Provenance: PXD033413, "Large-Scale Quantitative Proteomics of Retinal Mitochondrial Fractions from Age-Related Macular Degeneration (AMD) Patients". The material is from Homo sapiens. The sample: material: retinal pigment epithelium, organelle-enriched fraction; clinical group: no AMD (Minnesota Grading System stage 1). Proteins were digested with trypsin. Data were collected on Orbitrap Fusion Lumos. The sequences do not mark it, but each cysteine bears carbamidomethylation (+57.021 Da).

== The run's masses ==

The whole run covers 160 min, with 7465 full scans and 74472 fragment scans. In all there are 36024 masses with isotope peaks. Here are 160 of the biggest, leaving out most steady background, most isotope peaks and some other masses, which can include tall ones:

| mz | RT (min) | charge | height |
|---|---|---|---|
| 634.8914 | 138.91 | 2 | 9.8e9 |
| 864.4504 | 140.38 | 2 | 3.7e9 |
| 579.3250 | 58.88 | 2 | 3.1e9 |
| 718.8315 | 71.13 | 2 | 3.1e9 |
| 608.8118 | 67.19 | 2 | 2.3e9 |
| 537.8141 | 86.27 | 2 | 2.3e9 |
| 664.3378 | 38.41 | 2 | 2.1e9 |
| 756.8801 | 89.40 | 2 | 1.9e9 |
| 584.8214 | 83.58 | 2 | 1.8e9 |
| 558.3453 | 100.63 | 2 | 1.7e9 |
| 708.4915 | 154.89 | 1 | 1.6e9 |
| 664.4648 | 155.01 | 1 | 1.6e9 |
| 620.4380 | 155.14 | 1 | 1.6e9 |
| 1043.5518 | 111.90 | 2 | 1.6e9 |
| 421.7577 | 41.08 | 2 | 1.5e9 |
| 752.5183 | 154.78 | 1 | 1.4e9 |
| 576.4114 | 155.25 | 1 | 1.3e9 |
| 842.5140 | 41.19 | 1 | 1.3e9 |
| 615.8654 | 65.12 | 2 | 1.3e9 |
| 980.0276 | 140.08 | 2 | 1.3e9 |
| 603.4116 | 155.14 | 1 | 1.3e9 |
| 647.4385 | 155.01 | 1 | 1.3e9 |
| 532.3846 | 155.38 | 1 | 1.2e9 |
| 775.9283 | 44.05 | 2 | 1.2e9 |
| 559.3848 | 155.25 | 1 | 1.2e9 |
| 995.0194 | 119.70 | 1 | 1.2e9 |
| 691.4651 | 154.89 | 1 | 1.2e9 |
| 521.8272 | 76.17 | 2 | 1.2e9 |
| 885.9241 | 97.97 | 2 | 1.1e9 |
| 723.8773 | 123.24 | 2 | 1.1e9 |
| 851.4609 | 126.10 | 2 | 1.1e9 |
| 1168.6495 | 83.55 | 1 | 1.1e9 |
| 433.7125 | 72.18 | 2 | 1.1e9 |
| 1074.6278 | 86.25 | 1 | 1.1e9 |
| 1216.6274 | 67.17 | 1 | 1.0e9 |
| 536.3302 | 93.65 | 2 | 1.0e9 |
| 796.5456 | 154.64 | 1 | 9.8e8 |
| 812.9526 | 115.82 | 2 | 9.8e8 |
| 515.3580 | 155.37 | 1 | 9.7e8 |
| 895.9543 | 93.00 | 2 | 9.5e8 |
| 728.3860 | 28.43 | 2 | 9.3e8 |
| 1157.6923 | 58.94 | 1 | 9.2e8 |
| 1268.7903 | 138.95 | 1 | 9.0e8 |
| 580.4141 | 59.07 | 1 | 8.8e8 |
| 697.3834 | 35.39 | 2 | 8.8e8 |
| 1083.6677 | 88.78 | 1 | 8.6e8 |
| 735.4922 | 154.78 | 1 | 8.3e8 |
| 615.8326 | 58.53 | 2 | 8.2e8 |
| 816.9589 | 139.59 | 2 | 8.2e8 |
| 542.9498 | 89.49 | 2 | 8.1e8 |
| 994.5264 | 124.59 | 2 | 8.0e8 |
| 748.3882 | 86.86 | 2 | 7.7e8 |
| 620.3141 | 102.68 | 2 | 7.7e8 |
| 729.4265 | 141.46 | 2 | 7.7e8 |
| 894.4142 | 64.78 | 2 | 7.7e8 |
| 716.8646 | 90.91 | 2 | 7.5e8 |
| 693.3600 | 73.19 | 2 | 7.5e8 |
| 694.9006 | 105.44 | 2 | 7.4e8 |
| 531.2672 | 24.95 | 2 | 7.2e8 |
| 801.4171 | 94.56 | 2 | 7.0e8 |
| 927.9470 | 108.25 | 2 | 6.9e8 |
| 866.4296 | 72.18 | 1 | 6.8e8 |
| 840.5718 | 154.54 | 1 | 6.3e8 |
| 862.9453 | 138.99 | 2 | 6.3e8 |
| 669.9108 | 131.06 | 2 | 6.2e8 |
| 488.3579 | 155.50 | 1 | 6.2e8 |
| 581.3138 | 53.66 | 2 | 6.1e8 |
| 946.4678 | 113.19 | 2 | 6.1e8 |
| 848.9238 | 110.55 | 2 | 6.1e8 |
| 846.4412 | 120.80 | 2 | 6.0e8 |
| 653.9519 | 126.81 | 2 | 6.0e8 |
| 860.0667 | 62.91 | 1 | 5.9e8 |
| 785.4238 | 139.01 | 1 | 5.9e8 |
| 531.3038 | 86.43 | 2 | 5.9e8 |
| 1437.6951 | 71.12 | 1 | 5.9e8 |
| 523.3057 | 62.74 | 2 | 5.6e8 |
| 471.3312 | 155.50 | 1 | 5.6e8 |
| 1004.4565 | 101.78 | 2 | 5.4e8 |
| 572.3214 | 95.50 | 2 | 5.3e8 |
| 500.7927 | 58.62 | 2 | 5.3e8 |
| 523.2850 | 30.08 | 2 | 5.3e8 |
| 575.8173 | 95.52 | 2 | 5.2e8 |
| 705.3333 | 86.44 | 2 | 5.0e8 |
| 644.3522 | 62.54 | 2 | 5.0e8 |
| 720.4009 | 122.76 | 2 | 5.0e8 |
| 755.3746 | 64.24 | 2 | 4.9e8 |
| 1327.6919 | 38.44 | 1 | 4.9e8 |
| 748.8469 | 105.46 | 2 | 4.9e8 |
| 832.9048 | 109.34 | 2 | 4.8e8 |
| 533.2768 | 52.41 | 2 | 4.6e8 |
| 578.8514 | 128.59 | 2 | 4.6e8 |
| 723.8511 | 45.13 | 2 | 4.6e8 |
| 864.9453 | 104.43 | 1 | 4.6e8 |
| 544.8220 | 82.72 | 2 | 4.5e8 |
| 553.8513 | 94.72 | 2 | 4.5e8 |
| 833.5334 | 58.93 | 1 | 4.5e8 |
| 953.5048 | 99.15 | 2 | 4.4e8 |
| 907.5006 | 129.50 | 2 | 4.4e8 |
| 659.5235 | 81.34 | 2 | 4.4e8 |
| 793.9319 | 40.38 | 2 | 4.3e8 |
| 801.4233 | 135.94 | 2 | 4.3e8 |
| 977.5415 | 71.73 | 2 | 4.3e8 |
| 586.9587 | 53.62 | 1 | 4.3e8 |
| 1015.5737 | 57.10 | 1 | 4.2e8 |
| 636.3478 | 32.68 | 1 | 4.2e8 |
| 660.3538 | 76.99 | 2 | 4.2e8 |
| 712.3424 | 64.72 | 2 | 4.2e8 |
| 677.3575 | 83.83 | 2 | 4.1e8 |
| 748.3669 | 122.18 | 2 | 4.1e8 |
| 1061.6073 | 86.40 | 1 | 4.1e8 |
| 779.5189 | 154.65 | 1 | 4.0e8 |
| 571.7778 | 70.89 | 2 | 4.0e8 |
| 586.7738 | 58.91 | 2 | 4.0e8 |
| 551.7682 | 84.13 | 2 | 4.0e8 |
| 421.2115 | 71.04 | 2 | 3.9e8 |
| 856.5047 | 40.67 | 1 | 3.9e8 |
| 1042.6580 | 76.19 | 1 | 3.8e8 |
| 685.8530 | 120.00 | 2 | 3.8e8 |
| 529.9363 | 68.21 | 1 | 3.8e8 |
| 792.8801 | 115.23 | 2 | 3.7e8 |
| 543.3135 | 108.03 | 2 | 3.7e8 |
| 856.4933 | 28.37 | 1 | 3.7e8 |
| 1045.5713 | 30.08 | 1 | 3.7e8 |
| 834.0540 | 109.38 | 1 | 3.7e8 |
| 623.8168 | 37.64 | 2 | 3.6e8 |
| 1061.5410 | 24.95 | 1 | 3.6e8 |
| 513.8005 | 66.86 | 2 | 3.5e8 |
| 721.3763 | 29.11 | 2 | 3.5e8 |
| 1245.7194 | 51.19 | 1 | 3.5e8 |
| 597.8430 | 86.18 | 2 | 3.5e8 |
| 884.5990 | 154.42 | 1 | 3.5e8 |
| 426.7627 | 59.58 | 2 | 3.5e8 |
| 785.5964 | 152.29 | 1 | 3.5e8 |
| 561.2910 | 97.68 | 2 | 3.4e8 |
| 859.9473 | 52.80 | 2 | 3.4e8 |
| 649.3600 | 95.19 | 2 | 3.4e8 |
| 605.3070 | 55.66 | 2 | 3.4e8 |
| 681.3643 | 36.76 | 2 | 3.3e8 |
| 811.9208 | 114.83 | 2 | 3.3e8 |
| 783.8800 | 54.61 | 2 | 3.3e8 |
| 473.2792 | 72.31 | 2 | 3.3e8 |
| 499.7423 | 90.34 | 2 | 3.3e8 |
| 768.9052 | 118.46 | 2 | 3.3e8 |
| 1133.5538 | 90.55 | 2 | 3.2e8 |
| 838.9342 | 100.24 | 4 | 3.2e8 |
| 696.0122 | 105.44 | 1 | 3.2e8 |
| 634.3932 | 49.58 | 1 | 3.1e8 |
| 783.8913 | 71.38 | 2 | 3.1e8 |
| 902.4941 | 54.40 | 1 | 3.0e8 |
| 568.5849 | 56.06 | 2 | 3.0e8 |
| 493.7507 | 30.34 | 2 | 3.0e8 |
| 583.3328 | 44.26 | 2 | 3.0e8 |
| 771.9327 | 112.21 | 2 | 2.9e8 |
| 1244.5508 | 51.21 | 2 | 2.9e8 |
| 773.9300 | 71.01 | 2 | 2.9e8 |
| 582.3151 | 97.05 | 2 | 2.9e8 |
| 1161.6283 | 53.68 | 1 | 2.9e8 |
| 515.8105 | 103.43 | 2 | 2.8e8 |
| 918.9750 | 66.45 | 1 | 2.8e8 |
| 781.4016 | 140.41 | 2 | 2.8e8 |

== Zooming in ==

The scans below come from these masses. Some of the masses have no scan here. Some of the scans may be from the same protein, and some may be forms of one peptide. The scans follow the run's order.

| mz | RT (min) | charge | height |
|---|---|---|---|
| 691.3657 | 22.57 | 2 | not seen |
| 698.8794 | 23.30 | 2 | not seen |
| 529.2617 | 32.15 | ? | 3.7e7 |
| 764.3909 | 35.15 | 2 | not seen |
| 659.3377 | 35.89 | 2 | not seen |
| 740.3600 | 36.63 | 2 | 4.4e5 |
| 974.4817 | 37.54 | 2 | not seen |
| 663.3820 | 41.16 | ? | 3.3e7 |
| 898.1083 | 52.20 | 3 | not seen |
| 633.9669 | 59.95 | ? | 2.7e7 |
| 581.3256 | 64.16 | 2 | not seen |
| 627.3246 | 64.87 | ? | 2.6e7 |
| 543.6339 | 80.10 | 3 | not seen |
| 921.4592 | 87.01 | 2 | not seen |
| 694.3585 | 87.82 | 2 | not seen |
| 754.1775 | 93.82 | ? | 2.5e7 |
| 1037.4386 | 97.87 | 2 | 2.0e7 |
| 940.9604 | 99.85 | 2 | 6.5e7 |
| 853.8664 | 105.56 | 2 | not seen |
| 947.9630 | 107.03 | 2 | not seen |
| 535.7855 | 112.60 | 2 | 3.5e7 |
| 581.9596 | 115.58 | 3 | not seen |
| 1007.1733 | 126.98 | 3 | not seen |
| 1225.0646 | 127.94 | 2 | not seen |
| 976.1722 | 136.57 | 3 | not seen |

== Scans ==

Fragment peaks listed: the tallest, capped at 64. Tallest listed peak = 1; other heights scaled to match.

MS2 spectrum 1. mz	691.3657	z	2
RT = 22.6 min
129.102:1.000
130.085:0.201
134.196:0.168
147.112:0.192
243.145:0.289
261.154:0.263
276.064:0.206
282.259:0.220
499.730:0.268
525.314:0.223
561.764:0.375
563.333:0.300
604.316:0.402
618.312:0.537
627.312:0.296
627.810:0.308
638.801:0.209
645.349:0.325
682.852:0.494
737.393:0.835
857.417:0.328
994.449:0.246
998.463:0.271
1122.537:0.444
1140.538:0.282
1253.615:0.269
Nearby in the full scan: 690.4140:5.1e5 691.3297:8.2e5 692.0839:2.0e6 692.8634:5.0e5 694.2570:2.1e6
Ions assigned: 129.10: y1-18, 737.39: y6, 618.31: b10^2, 682.85: p-17^2, 1122.54: b9, 561.76: b9^2, 857.42: b7, 645.35: b5, 627.81: y10^2 iso1, 627.31: y10^2, 1140.54: y9, 1253.62: y10, 525.31: y4, 276.06: internal DC, 130.09: y1-17, 147.11: y1
Match: KLDCKPDQHLK
ID confidence: 99%
Alternative assignments: none in contention
Protein: Zinc finger FYVE domain-containing protein 1 (ZFYVE1, Q9HBF4)

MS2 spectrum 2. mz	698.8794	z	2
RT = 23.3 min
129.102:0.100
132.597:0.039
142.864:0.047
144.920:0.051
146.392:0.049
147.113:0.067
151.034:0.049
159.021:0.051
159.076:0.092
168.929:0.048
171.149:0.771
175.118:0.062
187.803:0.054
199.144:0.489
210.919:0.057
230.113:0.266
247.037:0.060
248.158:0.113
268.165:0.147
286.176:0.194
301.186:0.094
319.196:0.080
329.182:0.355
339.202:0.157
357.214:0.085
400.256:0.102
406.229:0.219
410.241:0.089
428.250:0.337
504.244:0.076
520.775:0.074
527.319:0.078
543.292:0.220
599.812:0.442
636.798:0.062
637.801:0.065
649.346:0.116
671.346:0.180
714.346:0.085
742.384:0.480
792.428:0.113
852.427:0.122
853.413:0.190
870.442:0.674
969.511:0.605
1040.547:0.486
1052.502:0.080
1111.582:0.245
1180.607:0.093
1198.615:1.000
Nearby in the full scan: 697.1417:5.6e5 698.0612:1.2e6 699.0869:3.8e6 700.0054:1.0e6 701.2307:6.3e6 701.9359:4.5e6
Ions assigned: 1198.62: y12, 171.15: a2, 870.44: y8, 969.51: y9, 199.14: b2, 1040.55: y10, 742.38: y7, 599.81: y12^2, 329.18: internal VSAA, 428.25: b5, 230.11: internal SAA, 1111.58: y11, 543.29: y5, 406.23: y4, 286.18: b3, 853.41: y8-17, 671.35: y6, 339.20: b4-18, 268.17: b3-18, 852.43: y8-18, 649.35: y13^2, 248.16: y2, 400.26: a5, 129.10: y1-18, 301.19: y3-18, 1180.61: y12-18, 159.08: internal SA, 410.24: b5-18, 357.21: b4, 319.20: y3, 527.32: b6, 520.78: y10^2, 147.11: y1
Match: VVSAAVQAQHSATK
ID confidence: 99%
Alternative assignments: none in contention
Protein: Rab3 GTPase-activating protein non-catalytic subunit (RAB3GAP2, Q9H2M9)

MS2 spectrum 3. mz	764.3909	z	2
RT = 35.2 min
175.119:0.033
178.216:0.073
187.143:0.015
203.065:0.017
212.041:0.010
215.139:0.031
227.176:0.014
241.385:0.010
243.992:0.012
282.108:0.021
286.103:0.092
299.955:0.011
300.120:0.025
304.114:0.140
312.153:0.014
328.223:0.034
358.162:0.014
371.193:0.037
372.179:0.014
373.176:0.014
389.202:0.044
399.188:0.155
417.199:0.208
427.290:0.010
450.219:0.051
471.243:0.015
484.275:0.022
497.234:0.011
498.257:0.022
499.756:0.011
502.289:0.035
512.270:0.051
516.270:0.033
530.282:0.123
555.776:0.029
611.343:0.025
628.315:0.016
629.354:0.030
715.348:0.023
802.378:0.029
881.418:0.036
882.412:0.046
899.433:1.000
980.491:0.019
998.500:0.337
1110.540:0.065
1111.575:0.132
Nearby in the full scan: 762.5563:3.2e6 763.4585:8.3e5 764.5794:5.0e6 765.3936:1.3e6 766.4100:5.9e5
Ions assigned: 899.43: y9, 998.50: y10, 417.20: b4, 399.19: b4-18, 304.11: b3, 1111.58: y11, 530.28: b5, 286.10: b3-18, 450.22: y9^2, 512.27: b5-18, 882.41: y9-17, 389.20: a4, 371.19: internal VPSS, 881.42: y9-18, 502.29: a5, 328.22: internal TLI, 175.12: y1, 215.14: internal TL, 629.35: b6, 802.38: y8, 611.34: b6-18, 715.35: y7, 980.49: y10-18, 203.07: b2, 628.32: y6, 187.14: internal TL-28, 227.18: internal LI, 499.76: y10^2, 427.29: internal TLIV
Match: SDTLIVPSSASGTHR
ID confidence: 99%
Alternative assignments: none in contention
Protein: Cyclic nucleotide-gated channel beta-1 (CNGB1, Q14028)

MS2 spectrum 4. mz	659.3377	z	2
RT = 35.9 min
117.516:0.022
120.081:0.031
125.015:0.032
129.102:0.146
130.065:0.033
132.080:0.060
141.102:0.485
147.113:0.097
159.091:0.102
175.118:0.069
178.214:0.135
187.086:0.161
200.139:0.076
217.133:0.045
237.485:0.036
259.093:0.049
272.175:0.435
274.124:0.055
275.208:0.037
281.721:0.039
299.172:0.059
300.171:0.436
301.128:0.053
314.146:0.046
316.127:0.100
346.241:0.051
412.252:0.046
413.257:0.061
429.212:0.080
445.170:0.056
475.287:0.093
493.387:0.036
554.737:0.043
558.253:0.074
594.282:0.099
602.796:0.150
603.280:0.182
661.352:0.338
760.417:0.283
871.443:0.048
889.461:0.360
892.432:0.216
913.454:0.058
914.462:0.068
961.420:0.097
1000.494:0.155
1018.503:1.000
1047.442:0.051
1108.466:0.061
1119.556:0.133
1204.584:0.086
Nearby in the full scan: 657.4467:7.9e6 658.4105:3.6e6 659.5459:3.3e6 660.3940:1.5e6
Ions assigned: 1018.50: y9, 300.17: b2, 272.18: a2, 889.46: y8, 661.35: y6, 760.42: y7, 1000.49: y9-18, 602.80: y10^2, 129.10: y1-18, 159.09: immonium W, 316.13: internal WE, 594.28: y10-17^2, 147.11: y1, 475.29: y4, 1204.58: y10, 429.21: b3, 200.14: internal AK, 558.25: b4, 445.17: internal WEE, 346.24: y3, 259.09: internal EE, 871.44: y8-18, 275.21: y2
Match: LWEEVGEEAKK
ID confidence: 99%
Alternative assignments: none in contention
Protein: Cyclic nucleotide-gated channel beta-1 (CNGB1, Q14028)

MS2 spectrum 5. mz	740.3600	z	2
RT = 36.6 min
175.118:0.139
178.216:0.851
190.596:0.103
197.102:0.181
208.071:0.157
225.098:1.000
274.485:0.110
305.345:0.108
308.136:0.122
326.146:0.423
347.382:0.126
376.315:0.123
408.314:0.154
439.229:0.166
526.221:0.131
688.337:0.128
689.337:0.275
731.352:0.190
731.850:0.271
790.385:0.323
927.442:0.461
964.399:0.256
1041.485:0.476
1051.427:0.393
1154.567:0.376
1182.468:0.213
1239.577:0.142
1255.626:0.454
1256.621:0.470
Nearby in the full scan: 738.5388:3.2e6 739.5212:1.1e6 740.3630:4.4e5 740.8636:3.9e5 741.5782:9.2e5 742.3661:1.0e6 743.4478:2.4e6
Ions assigned: 225.10: b2, 1041.49: y8, 1256.62: y10 iso1, 927.44: y7, 1255.63: y10, 326.15: b3, 1154.57: y9, 790.39: y6, 689.34: y5, 731.85: p-17^2, 731.35: p-18^2, 197.10: a2, 439.23: b4, 175.12: y1, 308.14: b3-18
Match: SHTLNHTFFYGR
ID confidence: 99%
Alternative assignments: none in contention
Protein: Zinc finger FYVE domain-containing protein 1 (ZFYVE1, Q9HBF4)

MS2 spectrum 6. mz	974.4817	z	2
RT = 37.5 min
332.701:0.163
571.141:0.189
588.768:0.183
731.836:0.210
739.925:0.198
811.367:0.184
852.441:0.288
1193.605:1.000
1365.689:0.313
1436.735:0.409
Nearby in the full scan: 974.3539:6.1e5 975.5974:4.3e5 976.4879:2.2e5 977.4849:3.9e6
Ions assigned: 1193.61: y11, 1436.74: y14, 1365.69: y13, 852.44: y17^2
Match: DEPAVATAPPGRPQEMGPK
ID confidence: 60%
Alternative assignments: none in contention
Protein: a variant or close relative of Cyclic nucleotide-gated channel beta-1 (CNGB1, Q14028), if the peptide is right

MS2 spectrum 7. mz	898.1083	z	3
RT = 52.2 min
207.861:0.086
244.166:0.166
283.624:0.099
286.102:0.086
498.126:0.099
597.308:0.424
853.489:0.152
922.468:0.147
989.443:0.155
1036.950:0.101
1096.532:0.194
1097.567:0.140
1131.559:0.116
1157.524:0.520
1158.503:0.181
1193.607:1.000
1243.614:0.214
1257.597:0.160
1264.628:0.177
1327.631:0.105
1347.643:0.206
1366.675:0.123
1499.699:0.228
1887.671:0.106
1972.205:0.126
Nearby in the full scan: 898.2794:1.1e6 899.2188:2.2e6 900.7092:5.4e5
Ions assigned: 1193.61: y11, 1157.52: b10, 597.31: y11^2, 1499.70: b14, 244.17: y2, 989.44: b8, 1327.63: b12, 286.10: b3-18
Match: SSEVWRDEPAVATAPPGRPQEMGPK
ID confidence: 90%
Alternative assignments: none in contention
Protein: a variant or close relative of Cyclic nucleotide-gated channel beta-1 (CNGB1, Q14028)

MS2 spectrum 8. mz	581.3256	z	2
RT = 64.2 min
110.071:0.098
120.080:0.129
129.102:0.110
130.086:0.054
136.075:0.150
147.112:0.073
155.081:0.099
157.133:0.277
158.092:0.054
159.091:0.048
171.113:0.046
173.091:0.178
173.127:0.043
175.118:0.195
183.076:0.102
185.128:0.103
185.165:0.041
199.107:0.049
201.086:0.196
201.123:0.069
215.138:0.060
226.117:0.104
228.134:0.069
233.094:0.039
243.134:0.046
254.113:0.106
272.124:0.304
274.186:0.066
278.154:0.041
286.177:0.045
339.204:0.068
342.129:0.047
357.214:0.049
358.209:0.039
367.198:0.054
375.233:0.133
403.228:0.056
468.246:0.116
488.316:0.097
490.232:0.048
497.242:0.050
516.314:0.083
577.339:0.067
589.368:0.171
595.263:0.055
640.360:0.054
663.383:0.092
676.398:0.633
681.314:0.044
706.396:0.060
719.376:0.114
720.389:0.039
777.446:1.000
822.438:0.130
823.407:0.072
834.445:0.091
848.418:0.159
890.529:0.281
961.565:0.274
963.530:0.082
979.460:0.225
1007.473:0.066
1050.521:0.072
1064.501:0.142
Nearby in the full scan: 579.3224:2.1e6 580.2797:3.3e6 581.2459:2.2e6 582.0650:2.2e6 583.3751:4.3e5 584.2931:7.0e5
Ions assigned: 777.45: y7, 676.40: y6, 272.12: b3, 890.53: y8, 157.13: internal AL-28, 961.57: y9, 201.09: b2, 175.12: y1, 173.09: a2, 589.37: y5, 375.23: y3, 468.25: b5-18, 254.11: b3-18, 185.13: internal AL, 183.08: b2-18, 488.32: y4, 201.12: internal IS, 215.14: internal LT, 367.20: b4-18, 158.09: y1-17, 357.21: internal AALT, 286.18: y5-18^2, 173.13: internal IS-28, 358.21: y3-17
Match: EAALTSTISLR
ID confidence: 99%
Alternative assignments: none in contention
Protein: Cyclic nucleotide-gated channel beta-1 (CNGB1, Q14028)
Likely interfering peptide: VGDNDFLEVR/2 at m/z 582.29, with 274.19: y2, 403.23: y3, 516.31: y4, 663.38: y5, 1007.47: y8, 1064.50: y9

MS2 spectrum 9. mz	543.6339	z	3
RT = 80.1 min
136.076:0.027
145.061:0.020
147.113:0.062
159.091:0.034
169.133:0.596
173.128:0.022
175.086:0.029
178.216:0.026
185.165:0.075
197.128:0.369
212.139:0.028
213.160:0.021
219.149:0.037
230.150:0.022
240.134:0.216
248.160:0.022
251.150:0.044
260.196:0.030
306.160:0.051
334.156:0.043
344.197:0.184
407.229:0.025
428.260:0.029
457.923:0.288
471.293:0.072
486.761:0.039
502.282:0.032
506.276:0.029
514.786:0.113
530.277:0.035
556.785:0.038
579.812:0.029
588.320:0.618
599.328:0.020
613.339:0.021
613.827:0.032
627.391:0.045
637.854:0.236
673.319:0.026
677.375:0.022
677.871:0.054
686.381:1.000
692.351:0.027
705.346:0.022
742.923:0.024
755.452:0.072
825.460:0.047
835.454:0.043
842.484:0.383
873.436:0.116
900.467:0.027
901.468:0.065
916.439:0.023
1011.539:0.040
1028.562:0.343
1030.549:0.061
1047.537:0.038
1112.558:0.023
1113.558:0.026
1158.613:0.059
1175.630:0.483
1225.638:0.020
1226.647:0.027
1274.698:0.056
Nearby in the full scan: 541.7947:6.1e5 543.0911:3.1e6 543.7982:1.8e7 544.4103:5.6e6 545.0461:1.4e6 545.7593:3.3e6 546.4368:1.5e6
Ions assigned: 686.38: y11^2, 588.32: y9^2, 169.13: internal PV-28, 1175.63: y9, 842.48: y7, 197.13: internal PV, 1028.56: y8, 457.92: y11^3, 637.85: y10^2, 240.13: b3-18, 344.20: internal PVF, 514.79: y8^2, 755.45: y6, 471.29: y4, 147.11: y1, 1158.61: b10, 1274.70: y10, 677.87: y11-17^2, 306.16: internal FW-28, 825.46: y7-17, 627.39: y5, 334.16: internal FW, 1011.54: y8-17, 530.28: internal PVFW, 159.09: immonium W, 260.20: y2, 579.81: b10^2, 506.28: y8-17^2, 742.92: y12^2, 230.15: a3, 677.38: y11-18^2, 145.06: b2
Match: GSIPVFWSQRPNLK
ID confidence: 99%
Alternative assignments: none in contention
Protein: Phosphatidylinositol-3-phosphatase SAC1 (SACM1L, Q9NTJ5)

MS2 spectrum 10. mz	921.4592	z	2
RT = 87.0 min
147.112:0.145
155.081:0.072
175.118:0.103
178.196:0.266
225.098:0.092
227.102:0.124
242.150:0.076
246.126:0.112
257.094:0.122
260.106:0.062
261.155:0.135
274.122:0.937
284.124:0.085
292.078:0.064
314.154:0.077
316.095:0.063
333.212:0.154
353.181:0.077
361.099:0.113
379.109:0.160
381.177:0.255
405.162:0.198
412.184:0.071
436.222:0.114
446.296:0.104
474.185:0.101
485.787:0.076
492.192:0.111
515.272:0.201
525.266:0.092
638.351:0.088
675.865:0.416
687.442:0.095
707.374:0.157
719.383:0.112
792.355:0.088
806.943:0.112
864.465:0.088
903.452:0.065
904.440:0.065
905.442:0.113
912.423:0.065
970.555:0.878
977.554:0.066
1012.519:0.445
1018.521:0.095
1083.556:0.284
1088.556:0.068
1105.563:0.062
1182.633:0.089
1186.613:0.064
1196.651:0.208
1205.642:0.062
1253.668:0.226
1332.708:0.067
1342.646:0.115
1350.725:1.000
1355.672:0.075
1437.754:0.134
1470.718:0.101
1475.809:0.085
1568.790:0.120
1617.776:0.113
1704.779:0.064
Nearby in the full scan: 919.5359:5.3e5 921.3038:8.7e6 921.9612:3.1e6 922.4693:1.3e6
Ions assigned: 1350.73: y13, 274.12: b2, 970.56: y9, 675.87: y13^2, 381.18: internal PGPE, 1253.67: y12, 1196.65: y11, 405.16: b3, 379.11: internal CMS, 333.21: y3, 147.11: y1, 1437.75: y14, 227.10: internal PE, 1568.79: y15, 361.10: internal CMS-18, 246.13: a2, 719.38: y14^2, 492.19: b4, 446.30: y4, 474.19: b4-18, 687.44: y6, 525.27: internal PGEQI, 638.35: internal PGEQIL, 284.12: internal GPE, 485.79: y9^2, 155.08: internal PG, 412.18: internal PGEQ, 1332.71: y13-18, 292.08: internal CM
Match: ICMSPGPEPGEQILSVK
ID confidence: 99%
Alternative assignments: none in contention
Protein: Cyclic nucleotide-gated channel beta-1 (CNGB1, Q14028)
Likely interfering peptide: VAAMQCVAPSIAEPGWR/2 at m/z 921.95, with 175.12: y1, 242.15: b3, 515.27: y4, 1012.52: y9, 1083.56: y10, 1342.65: y12, 1470.72: y13

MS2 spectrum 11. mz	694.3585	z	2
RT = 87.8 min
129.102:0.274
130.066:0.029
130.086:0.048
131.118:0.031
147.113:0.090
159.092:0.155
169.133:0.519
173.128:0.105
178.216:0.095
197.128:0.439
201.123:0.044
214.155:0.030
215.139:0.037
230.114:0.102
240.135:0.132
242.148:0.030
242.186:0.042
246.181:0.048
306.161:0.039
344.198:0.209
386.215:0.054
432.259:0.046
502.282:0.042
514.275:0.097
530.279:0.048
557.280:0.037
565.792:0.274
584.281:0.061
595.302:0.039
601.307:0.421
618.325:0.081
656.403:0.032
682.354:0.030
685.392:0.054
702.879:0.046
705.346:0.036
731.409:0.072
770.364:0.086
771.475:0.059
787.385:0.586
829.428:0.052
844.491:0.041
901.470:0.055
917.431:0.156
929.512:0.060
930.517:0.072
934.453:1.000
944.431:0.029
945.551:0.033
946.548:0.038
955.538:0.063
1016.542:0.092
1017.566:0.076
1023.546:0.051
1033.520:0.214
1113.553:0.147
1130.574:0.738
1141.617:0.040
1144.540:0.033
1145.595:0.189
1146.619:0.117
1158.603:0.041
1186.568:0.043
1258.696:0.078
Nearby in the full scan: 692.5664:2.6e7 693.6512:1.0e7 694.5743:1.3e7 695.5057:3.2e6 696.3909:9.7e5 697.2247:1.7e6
Relative to scan 9, this peptide measures about 241.18 Da lighter. The peaks in common include that scan's b10. Moved by the same mass: that scan's y4 to 230.11 (y2 here), y5 to 386.22 (y3 here), y6 to 514.28 (y4 here), y7 to 601.31 (y5 here), y8 to 787.39 (y6 here).
Ions assigned: 934.45: y7, 1130.57: y9, 787.39: y6, 169.13: internal PV-28, 197.13: internal PV, 601.31: y5, 565.79: y9^2, 1033.52: y8, 344.20: internal PVF, 917.43: y7-17, 159.09: immonium W, 1113.55: y9-17, 240.14: b3-18, 173.13: internal SI-28, 230.11: y2, 514.28: y4, 770.36: y6-17, 584.28: y5-17, 386.22: y3, 530.28: internal PVFW, 201.12: internal SI, 1158.60: b10, 557.28: y9-17^2
Match: GSIPVFWSQRPN
ID confidence: 99%
Alternative assignments: none in contention
Protein: Phosphatidylinositol-3-phosphatase SAC1 (SACM1L, Q9NTJ5)

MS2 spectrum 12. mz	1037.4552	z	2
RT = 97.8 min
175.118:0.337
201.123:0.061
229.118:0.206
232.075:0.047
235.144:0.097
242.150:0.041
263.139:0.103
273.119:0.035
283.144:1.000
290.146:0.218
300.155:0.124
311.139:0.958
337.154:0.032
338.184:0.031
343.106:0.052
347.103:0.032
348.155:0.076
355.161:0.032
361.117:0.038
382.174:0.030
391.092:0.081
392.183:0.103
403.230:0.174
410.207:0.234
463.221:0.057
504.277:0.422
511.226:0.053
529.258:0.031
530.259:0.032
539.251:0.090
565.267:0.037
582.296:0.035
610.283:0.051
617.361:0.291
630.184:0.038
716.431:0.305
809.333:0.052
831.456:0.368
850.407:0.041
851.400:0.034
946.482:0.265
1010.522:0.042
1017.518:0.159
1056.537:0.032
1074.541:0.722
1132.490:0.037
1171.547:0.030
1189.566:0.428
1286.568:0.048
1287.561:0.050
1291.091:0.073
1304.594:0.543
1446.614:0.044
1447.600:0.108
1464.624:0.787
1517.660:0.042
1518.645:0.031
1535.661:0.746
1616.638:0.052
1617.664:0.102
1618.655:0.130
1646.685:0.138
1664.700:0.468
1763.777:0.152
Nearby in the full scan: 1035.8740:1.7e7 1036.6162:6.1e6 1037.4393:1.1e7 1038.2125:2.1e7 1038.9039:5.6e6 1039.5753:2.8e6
Ions assigned: 283.14: a2, 311.14: b2, 1464.62: y13, 1535.66: y14, 1074.54: y10, 1304.59: y12, 1664.70: y15, 1189.57: y11, 504.28: y4, 831.46: y7, 175.12: y1, 716.43: y6, 617.36: y5, 946.48: y8, 410.21: b3, 290.15: y2, 229.12: internal VE, 403.23: y3, 1017.52: y9, 1763.78: y16, 1646.69: y15-18, 300.16: internal VEA, 1447.60: y13-17, 392.18: internal YVE, 263.14: internal YV, 235.14: internal YV-28, 539.25: b4, 391.09: internal CDD, 201.12: internal VE-28, 463.22: internal YVEA, 343.11: internal EAC-18, 610.28: b5, 1287.56: y12-17, 232.08: internal AC, 1446.61: y13-18, 1517.66: y14-18, 361.12: internal EAC, 273.12: y2-17, 1056.54: y10-18, 347.10: internal ACD, 529.26: y10-17^2, 1518.65: y14-17, 1171.55: y11-18
Match: FYVEACDDGADDVLTIDR
ID confidence: 99%
Alternative assignments: none in contention
Protein: Phosphatidylinositol-3-phosphatase SAC1 (SACM1L, Q9NTJ5)

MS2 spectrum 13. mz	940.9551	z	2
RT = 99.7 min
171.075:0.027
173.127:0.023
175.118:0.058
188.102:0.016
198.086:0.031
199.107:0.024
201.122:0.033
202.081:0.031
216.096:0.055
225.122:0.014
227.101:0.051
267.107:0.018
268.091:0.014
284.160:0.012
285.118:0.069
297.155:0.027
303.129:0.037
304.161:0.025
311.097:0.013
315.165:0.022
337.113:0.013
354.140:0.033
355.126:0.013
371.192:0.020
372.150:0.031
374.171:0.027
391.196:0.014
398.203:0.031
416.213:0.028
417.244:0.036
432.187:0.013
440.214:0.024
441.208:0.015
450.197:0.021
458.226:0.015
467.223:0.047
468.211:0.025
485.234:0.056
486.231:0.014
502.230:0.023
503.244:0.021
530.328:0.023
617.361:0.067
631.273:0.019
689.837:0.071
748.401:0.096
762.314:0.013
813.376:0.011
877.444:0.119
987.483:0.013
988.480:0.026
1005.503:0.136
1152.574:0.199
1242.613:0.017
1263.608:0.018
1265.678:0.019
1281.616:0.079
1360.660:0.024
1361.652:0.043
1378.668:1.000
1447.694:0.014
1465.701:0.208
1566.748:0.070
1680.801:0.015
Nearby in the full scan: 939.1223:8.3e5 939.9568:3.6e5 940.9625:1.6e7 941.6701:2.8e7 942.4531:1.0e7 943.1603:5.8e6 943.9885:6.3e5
Ions assigned: 1378.67: y11, 1465.70: y12, 1152.57: y9, 1005.50: y8, 877.44: y7, 748.40: y6, 1281.62: y10, 689.84: y11^2, 1566.75: y13, 285.12: internal SNT-18, 617.36: y5, 175.12: y1, 485.23: b5-18, 216.10: internal NT, 227.10: internal PE, 1361.65: y11-17, 303.13: internal SNT, 417.24: y3, 201.12: b2, 198.09: internal NT-18, 398.20: b4-18, 202.08: internal SN, 416.21: b4, 297.16: b3-18, 374.17: internal PEF, 988.48: y8-17, 304.16: y2, 1360.66: y11-18, 199.11: internal PE-28, 530.33: y4, 173.13: a2, 502.23: internal PEFQ, 315.17: b3, 503.24: b5, 631.27: internal PEFQE, 1263.61: y10-18, 188.10: internal NT-28, 1680.80: y14, 1447.69: y12-18, 762.31: internal PEFQEM, 987.48: y8-18
Match: LSNTSPEFQEMSLLER
ID confidence: 99%
Alternative assignments: none in contention
Protein: Phosphatidylinositol-3-phosphatase SAC1 (SACM1L, Q9NTJ5)

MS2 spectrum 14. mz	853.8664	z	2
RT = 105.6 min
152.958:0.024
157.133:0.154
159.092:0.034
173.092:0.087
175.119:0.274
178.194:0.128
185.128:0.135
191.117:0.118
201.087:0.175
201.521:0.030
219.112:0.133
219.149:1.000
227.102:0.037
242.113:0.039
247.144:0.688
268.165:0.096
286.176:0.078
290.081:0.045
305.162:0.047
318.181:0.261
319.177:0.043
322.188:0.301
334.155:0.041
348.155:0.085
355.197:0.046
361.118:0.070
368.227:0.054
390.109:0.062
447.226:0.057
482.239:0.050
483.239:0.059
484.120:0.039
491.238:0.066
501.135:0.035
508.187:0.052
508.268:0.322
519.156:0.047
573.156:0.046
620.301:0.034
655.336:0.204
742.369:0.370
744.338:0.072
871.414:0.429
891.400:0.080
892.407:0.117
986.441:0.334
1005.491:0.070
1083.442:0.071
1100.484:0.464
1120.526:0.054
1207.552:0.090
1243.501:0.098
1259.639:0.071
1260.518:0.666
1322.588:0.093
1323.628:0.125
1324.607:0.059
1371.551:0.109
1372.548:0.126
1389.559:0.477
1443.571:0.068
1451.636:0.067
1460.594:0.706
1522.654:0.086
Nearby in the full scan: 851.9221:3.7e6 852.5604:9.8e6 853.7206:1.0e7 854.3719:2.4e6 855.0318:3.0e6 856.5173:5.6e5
Ions assigned: 219.15: a2, 1460.59: y11, 247.14: b2, 1260.52: y9, 1389.56: y10, 1100.48: y8, 871.41: y6, 742.37: y5, 986.44: y7, 508.27: y3, 322.19: y2, 175.12: y1, 318.18: b3, 655.34: y4, 201.09: internal AE, 219.11: internal FA, 1372.55: y10-18 iso1, 191.12: internal FA-28, 1371.55: y10-18, 1243.50: y9-17, 173.09: internal AE-28, 348.16: internal FAE, 361.12: internal AEC, 1443.57: y11-17, 491.24: y3-17, 390.11: internal CND, 447.23: b4, 508.19: internal FAEC, 305.16: y2-17, 290.08: internal EC, 334.16: internal FW, 159.09: immonium W
Match: VFAECNDESFWFR
ID confidence: 99%
Alternative assignments: none in contention
Protein: OCIA domain-containing protein 1 (OCIAD1, Q9NX40)

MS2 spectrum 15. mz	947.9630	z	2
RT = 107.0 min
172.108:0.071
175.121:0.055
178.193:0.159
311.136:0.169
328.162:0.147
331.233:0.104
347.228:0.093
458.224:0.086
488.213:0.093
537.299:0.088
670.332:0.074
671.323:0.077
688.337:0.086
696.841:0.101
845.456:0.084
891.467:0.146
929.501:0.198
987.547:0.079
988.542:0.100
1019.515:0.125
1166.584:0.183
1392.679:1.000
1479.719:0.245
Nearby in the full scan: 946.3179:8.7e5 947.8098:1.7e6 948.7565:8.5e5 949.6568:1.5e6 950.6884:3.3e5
Ions assigned: 1392.68: y11, 1479.72: y12, 1166.58: y9, 891.47: y7, 1019.52: y8, 696.84: y11^2, 688.34: y11-17^2, 175.12: y1
Match: LSNTSPEFQE(me)MSLLER
ID confidence: 20%
Alternative assignments: LSNTSPEFQEMSLLE(me)R 20%
Protein: Phosphatidylinositol-3-phosphatase SAC1 (SACM1L, Q9NTJ5), if the peptide is right

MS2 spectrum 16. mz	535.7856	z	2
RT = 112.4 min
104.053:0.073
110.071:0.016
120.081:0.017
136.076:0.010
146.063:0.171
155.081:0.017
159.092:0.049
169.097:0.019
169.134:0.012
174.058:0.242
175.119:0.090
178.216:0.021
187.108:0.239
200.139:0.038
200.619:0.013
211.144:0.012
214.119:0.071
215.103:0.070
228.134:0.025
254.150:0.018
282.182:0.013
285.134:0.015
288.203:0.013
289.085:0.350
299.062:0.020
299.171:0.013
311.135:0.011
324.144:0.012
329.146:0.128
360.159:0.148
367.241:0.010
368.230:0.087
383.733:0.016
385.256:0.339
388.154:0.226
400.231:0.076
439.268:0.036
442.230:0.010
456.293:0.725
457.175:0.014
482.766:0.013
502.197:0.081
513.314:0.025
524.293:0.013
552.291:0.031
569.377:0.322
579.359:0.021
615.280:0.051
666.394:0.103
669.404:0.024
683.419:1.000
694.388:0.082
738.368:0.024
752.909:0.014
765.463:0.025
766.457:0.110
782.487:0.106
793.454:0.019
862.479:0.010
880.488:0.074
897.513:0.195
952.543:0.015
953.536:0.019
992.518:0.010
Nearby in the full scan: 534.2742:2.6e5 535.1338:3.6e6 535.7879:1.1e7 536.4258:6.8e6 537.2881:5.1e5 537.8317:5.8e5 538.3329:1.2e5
Ions assigned: 683.42: y6, 456.29: y4, 289.09: b2, 385.26: y3, 569.38: y5, 174.06: b1, 187.11: internal DV-28, 388.15: b3, 897.51: y8, 146.06: a1, 360.16: a3, 329.15: internal DVN, 782.49: y7, 666.39: y6-17, 175.12: y1, 368.23: y3-17, 502.20: b4, 880.49: y8-17, 104.05: immonium M, 214.12: internal VN, 215.10: internal DV, 615.28: b5, 200.14: internal NI-28, 439.27: y4-17, 228.13: internal NI, 765.46: y7-17, 169.10: internal AP, 282.18: internal IAP, 288.20: y2, 299.17: internal NIA, 211.14: internal PL, 442.23: internal DVNI
Match: (ac)-MDVNIAPLR
ID confidence: 99%
Alternative assignments: none in contention
Protein: PRA1 family protein 3 (ARL6IP5, O75915)
Likely interfering peptide: VPGIFHWPGVLPAGR/3 at m/z 534.97, with 254.15: b3, 400.23: y4, 513.31: y5, 669.40: y7, 766.46: y8

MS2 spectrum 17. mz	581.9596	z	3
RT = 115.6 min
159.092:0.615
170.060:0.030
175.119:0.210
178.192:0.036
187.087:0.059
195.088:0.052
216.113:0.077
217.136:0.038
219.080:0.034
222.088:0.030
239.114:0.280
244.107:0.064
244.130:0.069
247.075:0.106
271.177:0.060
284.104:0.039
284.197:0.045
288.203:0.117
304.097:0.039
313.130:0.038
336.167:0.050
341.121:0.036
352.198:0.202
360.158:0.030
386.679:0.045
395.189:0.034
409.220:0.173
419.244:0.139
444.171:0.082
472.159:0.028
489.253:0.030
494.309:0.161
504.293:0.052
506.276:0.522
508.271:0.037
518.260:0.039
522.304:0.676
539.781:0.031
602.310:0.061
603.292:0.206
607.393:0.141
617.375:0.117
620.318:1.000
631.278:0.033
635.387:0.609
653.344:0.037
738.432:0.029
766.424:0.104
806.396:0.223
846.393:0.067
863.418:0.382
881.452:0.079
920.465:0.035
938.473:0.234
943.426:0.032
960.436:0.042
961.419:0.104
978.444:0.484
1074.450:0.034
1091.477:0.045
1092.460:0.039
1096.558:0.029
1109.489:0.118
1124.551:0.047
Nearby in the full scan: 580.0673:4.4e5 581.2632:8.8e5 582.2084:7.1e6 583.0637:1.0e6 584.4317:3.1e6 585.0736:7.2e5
Ions assigned: 620.32: y5, 522.30: b5, 159.09: immonium W, 635.39: b6, 506.28: y4, 978.44: y8, 863.42: y7, 239.11: b2, 938.47: b9, 806.40: y6, 175.12: y1, 603.29: y5-17, 352.20: b3, 409.22: b4, 494.31: a5, 607.39: a6, 419.24: y3, 1109.49: y9, 288.20: y2, 617.38: b6-18, 247.08: internal MD, 961.42: y8-17, 766.42: b7, 881.45: b8, 216.11: internal GW-28, 846.39: y7-17, 244.11: internal GW, 602.31: y5-18, 271.18: y2-17, 504.29: b5-18, 1124.55: b10, 1091.48: y9-18, 284.20: internal LGL, 960.44: y8-18, 1092.46: y9-17, 304.10: internal MDG, 920.47: b9-18, 395.19: y6-17^2, 219.08: internal SM, 489.25: y4-17, 360.16: internal IMD, 1096.56: a10, 738.43: a7
Match: THLGLIMDGWNSMIR
ID confidence: 99%
Alternative assignments: none in contention
Protein: Phosphatidylinositol-3-phosphatase SAC1 (SACM1L, Q9NTJ5)

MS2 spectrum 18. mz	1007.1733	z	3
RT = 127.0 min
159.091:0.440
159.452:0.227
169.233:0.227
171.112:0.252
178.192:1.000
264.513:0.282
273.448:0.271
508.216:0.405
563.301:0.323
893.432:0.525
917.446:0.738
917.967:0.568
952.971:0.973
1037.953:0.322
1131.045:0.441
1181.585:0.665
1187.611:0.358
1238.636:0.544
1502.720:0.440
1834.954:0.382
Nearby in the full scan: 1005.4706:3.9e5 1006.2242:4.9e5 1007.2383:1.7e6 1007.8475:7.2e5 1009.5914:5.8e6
Ions assigned: 952.97: y16^2, 917.45: y15^2, 1181.59: y20^2, 1131.05: y19^2, 159.09: immonium W, 508.22: y4, 171.11: b2
Match: AVTSWLTDQIAPAYWRPNSQILSCNK
ID confidence: 60%
Alternative assignments: none in contention
Protein: Zinc finger FYVE domain-containing protein 1 (ZFYVE1, Q9HBF4), if the peptide is right

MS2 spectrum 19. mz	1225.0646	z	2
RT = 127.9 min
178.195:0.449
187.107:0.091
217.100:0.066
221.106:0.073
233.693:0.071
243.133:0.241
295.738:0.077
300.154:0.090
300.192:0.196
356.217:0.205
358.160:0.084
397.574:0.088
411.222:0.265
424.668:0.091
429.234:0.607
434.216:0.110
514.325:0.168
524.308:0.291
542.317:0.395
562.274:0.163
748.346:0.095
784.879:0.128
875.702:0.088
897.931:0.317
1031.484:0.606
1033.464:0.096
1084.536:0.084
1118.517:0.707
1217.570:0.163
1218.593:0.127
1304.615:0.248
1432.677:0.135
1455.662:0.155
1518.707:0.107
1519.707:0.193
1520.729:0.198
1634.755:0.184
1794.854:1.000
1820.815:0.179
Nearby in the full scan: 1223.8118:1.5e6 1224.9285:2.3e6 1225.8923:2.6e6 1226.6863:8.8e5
Ions assigned: 1118.52: y8, 1031.48: y7, 1304.62: y10, 1519.71: y12, 1820.82: y14, 562.27: y4, 1432.68: y11, 434.22: y3, 748.35: y5, 300.15: internal AID, 358.16: internal IDE
Match: VAIDETWDSQSVSPWWQQMR
ID confidence: 99%
Alternative assignments: none in contention
Protein: Rab3 GTPase-activating protein non-catalytic subunit (RAB3GAP2, Q9H2M9)
Likely interfering peptide: SVLELIPELNEKEEAYNSLMK/2 at m/z 1225.13, with 187.11: b2, 300.19: b3, 429.23: b4, 542.32: b5, 1794.85: y15

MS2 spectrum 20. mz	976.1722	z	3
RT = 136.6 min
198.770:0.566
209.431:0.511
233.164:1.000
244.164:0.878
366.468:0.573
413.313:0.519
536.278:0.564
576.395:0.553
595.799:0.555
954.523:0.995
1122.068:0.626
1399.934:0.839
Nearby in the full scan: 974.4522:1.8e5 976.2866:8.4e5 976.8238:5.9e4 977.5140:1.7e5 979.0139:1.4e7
Ions assigned: 233.16: a2, 954.52: y10, 244.16: y2, 1122.07: y22^2, 536.28: b5
Match: FLFAGFPGTFSLQDKESVPSASPTGIPK with an M+1 precursor
ID confidence: 60%
Alternative assignments: none in contention
Protein: Intermembrane lipid transfer protein VPS13D (VPS13D, Q5THJ4), if the peptide is right

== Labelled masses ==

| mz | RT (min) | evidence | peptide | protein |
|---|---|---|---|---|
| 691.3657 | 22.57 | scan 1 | KLDCKPDQHLK | ZFYVE1 |
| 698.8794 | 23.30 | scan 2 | VVSAAVQAQHSATK | RAB3GAP2 |
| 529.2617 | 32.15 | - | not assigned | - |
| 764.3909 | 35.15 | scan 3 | SDTLIVPSSASGTHR | CNGB1 |
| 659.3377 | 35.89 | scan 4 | LWEEVGEEAKK | CNGB1 |
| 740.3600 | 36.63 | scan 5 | SHTLNHTFFYGR | ZFYVE1 |
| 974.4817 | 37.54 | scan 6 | DEPAVATAPPGRPQEMGPK (uncertain) | a variant or close relative of CNGB1, if the peptide is right |
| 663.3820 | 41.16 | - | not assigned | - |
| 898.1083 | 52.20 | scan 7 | SSEVWRDEPAVATAPPGRPQEMGPK | a variant or close relative of CNGB1 |
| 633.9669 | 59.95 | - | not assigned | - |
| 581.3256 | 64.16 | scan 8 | EAALTSTISLR | CNGB1 |
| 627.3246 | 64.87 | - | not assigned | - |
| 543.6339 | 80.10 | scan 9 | GSIPVFWSQRPNLK | SACM1L |
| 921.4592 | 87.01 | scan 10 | ICMSPGPEPGEQILSVK | CNGB1 |
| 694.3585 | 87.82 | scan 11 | GSIPVFWSQRPN | SACM1L |
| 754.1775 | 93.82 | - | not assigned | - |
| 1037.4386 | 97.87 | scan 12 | FYVEACDDGADDVLTIDR | SACM1L |
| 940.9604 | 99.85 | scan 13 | LSNTSPEFQEMSLLER | SACM1L |
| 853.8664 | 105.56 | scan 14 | VFAECNDESFWFR | OCIAD1 |
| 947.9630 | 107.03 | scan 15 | LSNTSPEFQE(me)MSLLER (only a guess) | SACM1L, if the peptide is right |
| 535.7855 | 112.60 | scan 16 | (ac)-MDVNIAPLR | ARL6IP5 |
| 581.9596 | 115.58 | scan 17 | THLGLIMDGWNSMIR | SACM1L |
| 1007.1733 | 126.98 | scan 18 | AVTSWLTDQIAPAYWRPNSQILSCNK (uncertain) | ZFYVE1, if the peptide is right |
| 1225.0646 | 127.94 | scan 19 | VAIDETWDSQSVSPWWQQMR | RAB3GAP2 |
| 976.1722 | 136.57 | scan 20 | FLFAGFPGTFSLQDKESVPSASPTGIPK with an M+1 precursor (uncertain) | VPS13D, if the peptide is right |

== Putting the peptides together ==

- Scans 1 and 5: 2 peptides of Zinc finger FYVE domain-containing protein 1 (ZFYVE1, Q9HBF4). These scans cover residues 171-181 and 194-205 of its 777 residues. Scan 18 may belong here too.
- Scans 2 and 19: 2 peptides of Rab3 GTPase-activating protein non-catalytic subunit (RAB3GAP2, Q9H2M9). These scans cover residues 806-825 and 1220-1233 of its 1393 residues.
- Scans 3, 4, 7, 8 and 10: 5 peptides of Cyclic nucleotide-gated channel beta-1 (CNGB1, Q14028) or of its close relatives. Scan 6 may belong here too.
- Scans 9, 11, 12, 13 and 17: 5 peptides of Phosphatidylinositol-3-phosphatase SAC1 (SACM1L, Q9NTJ5). These scans cover residues 18-35, 146-161, 258-271 and 466-480 of its 587 residues. Scan 15 may belong here too.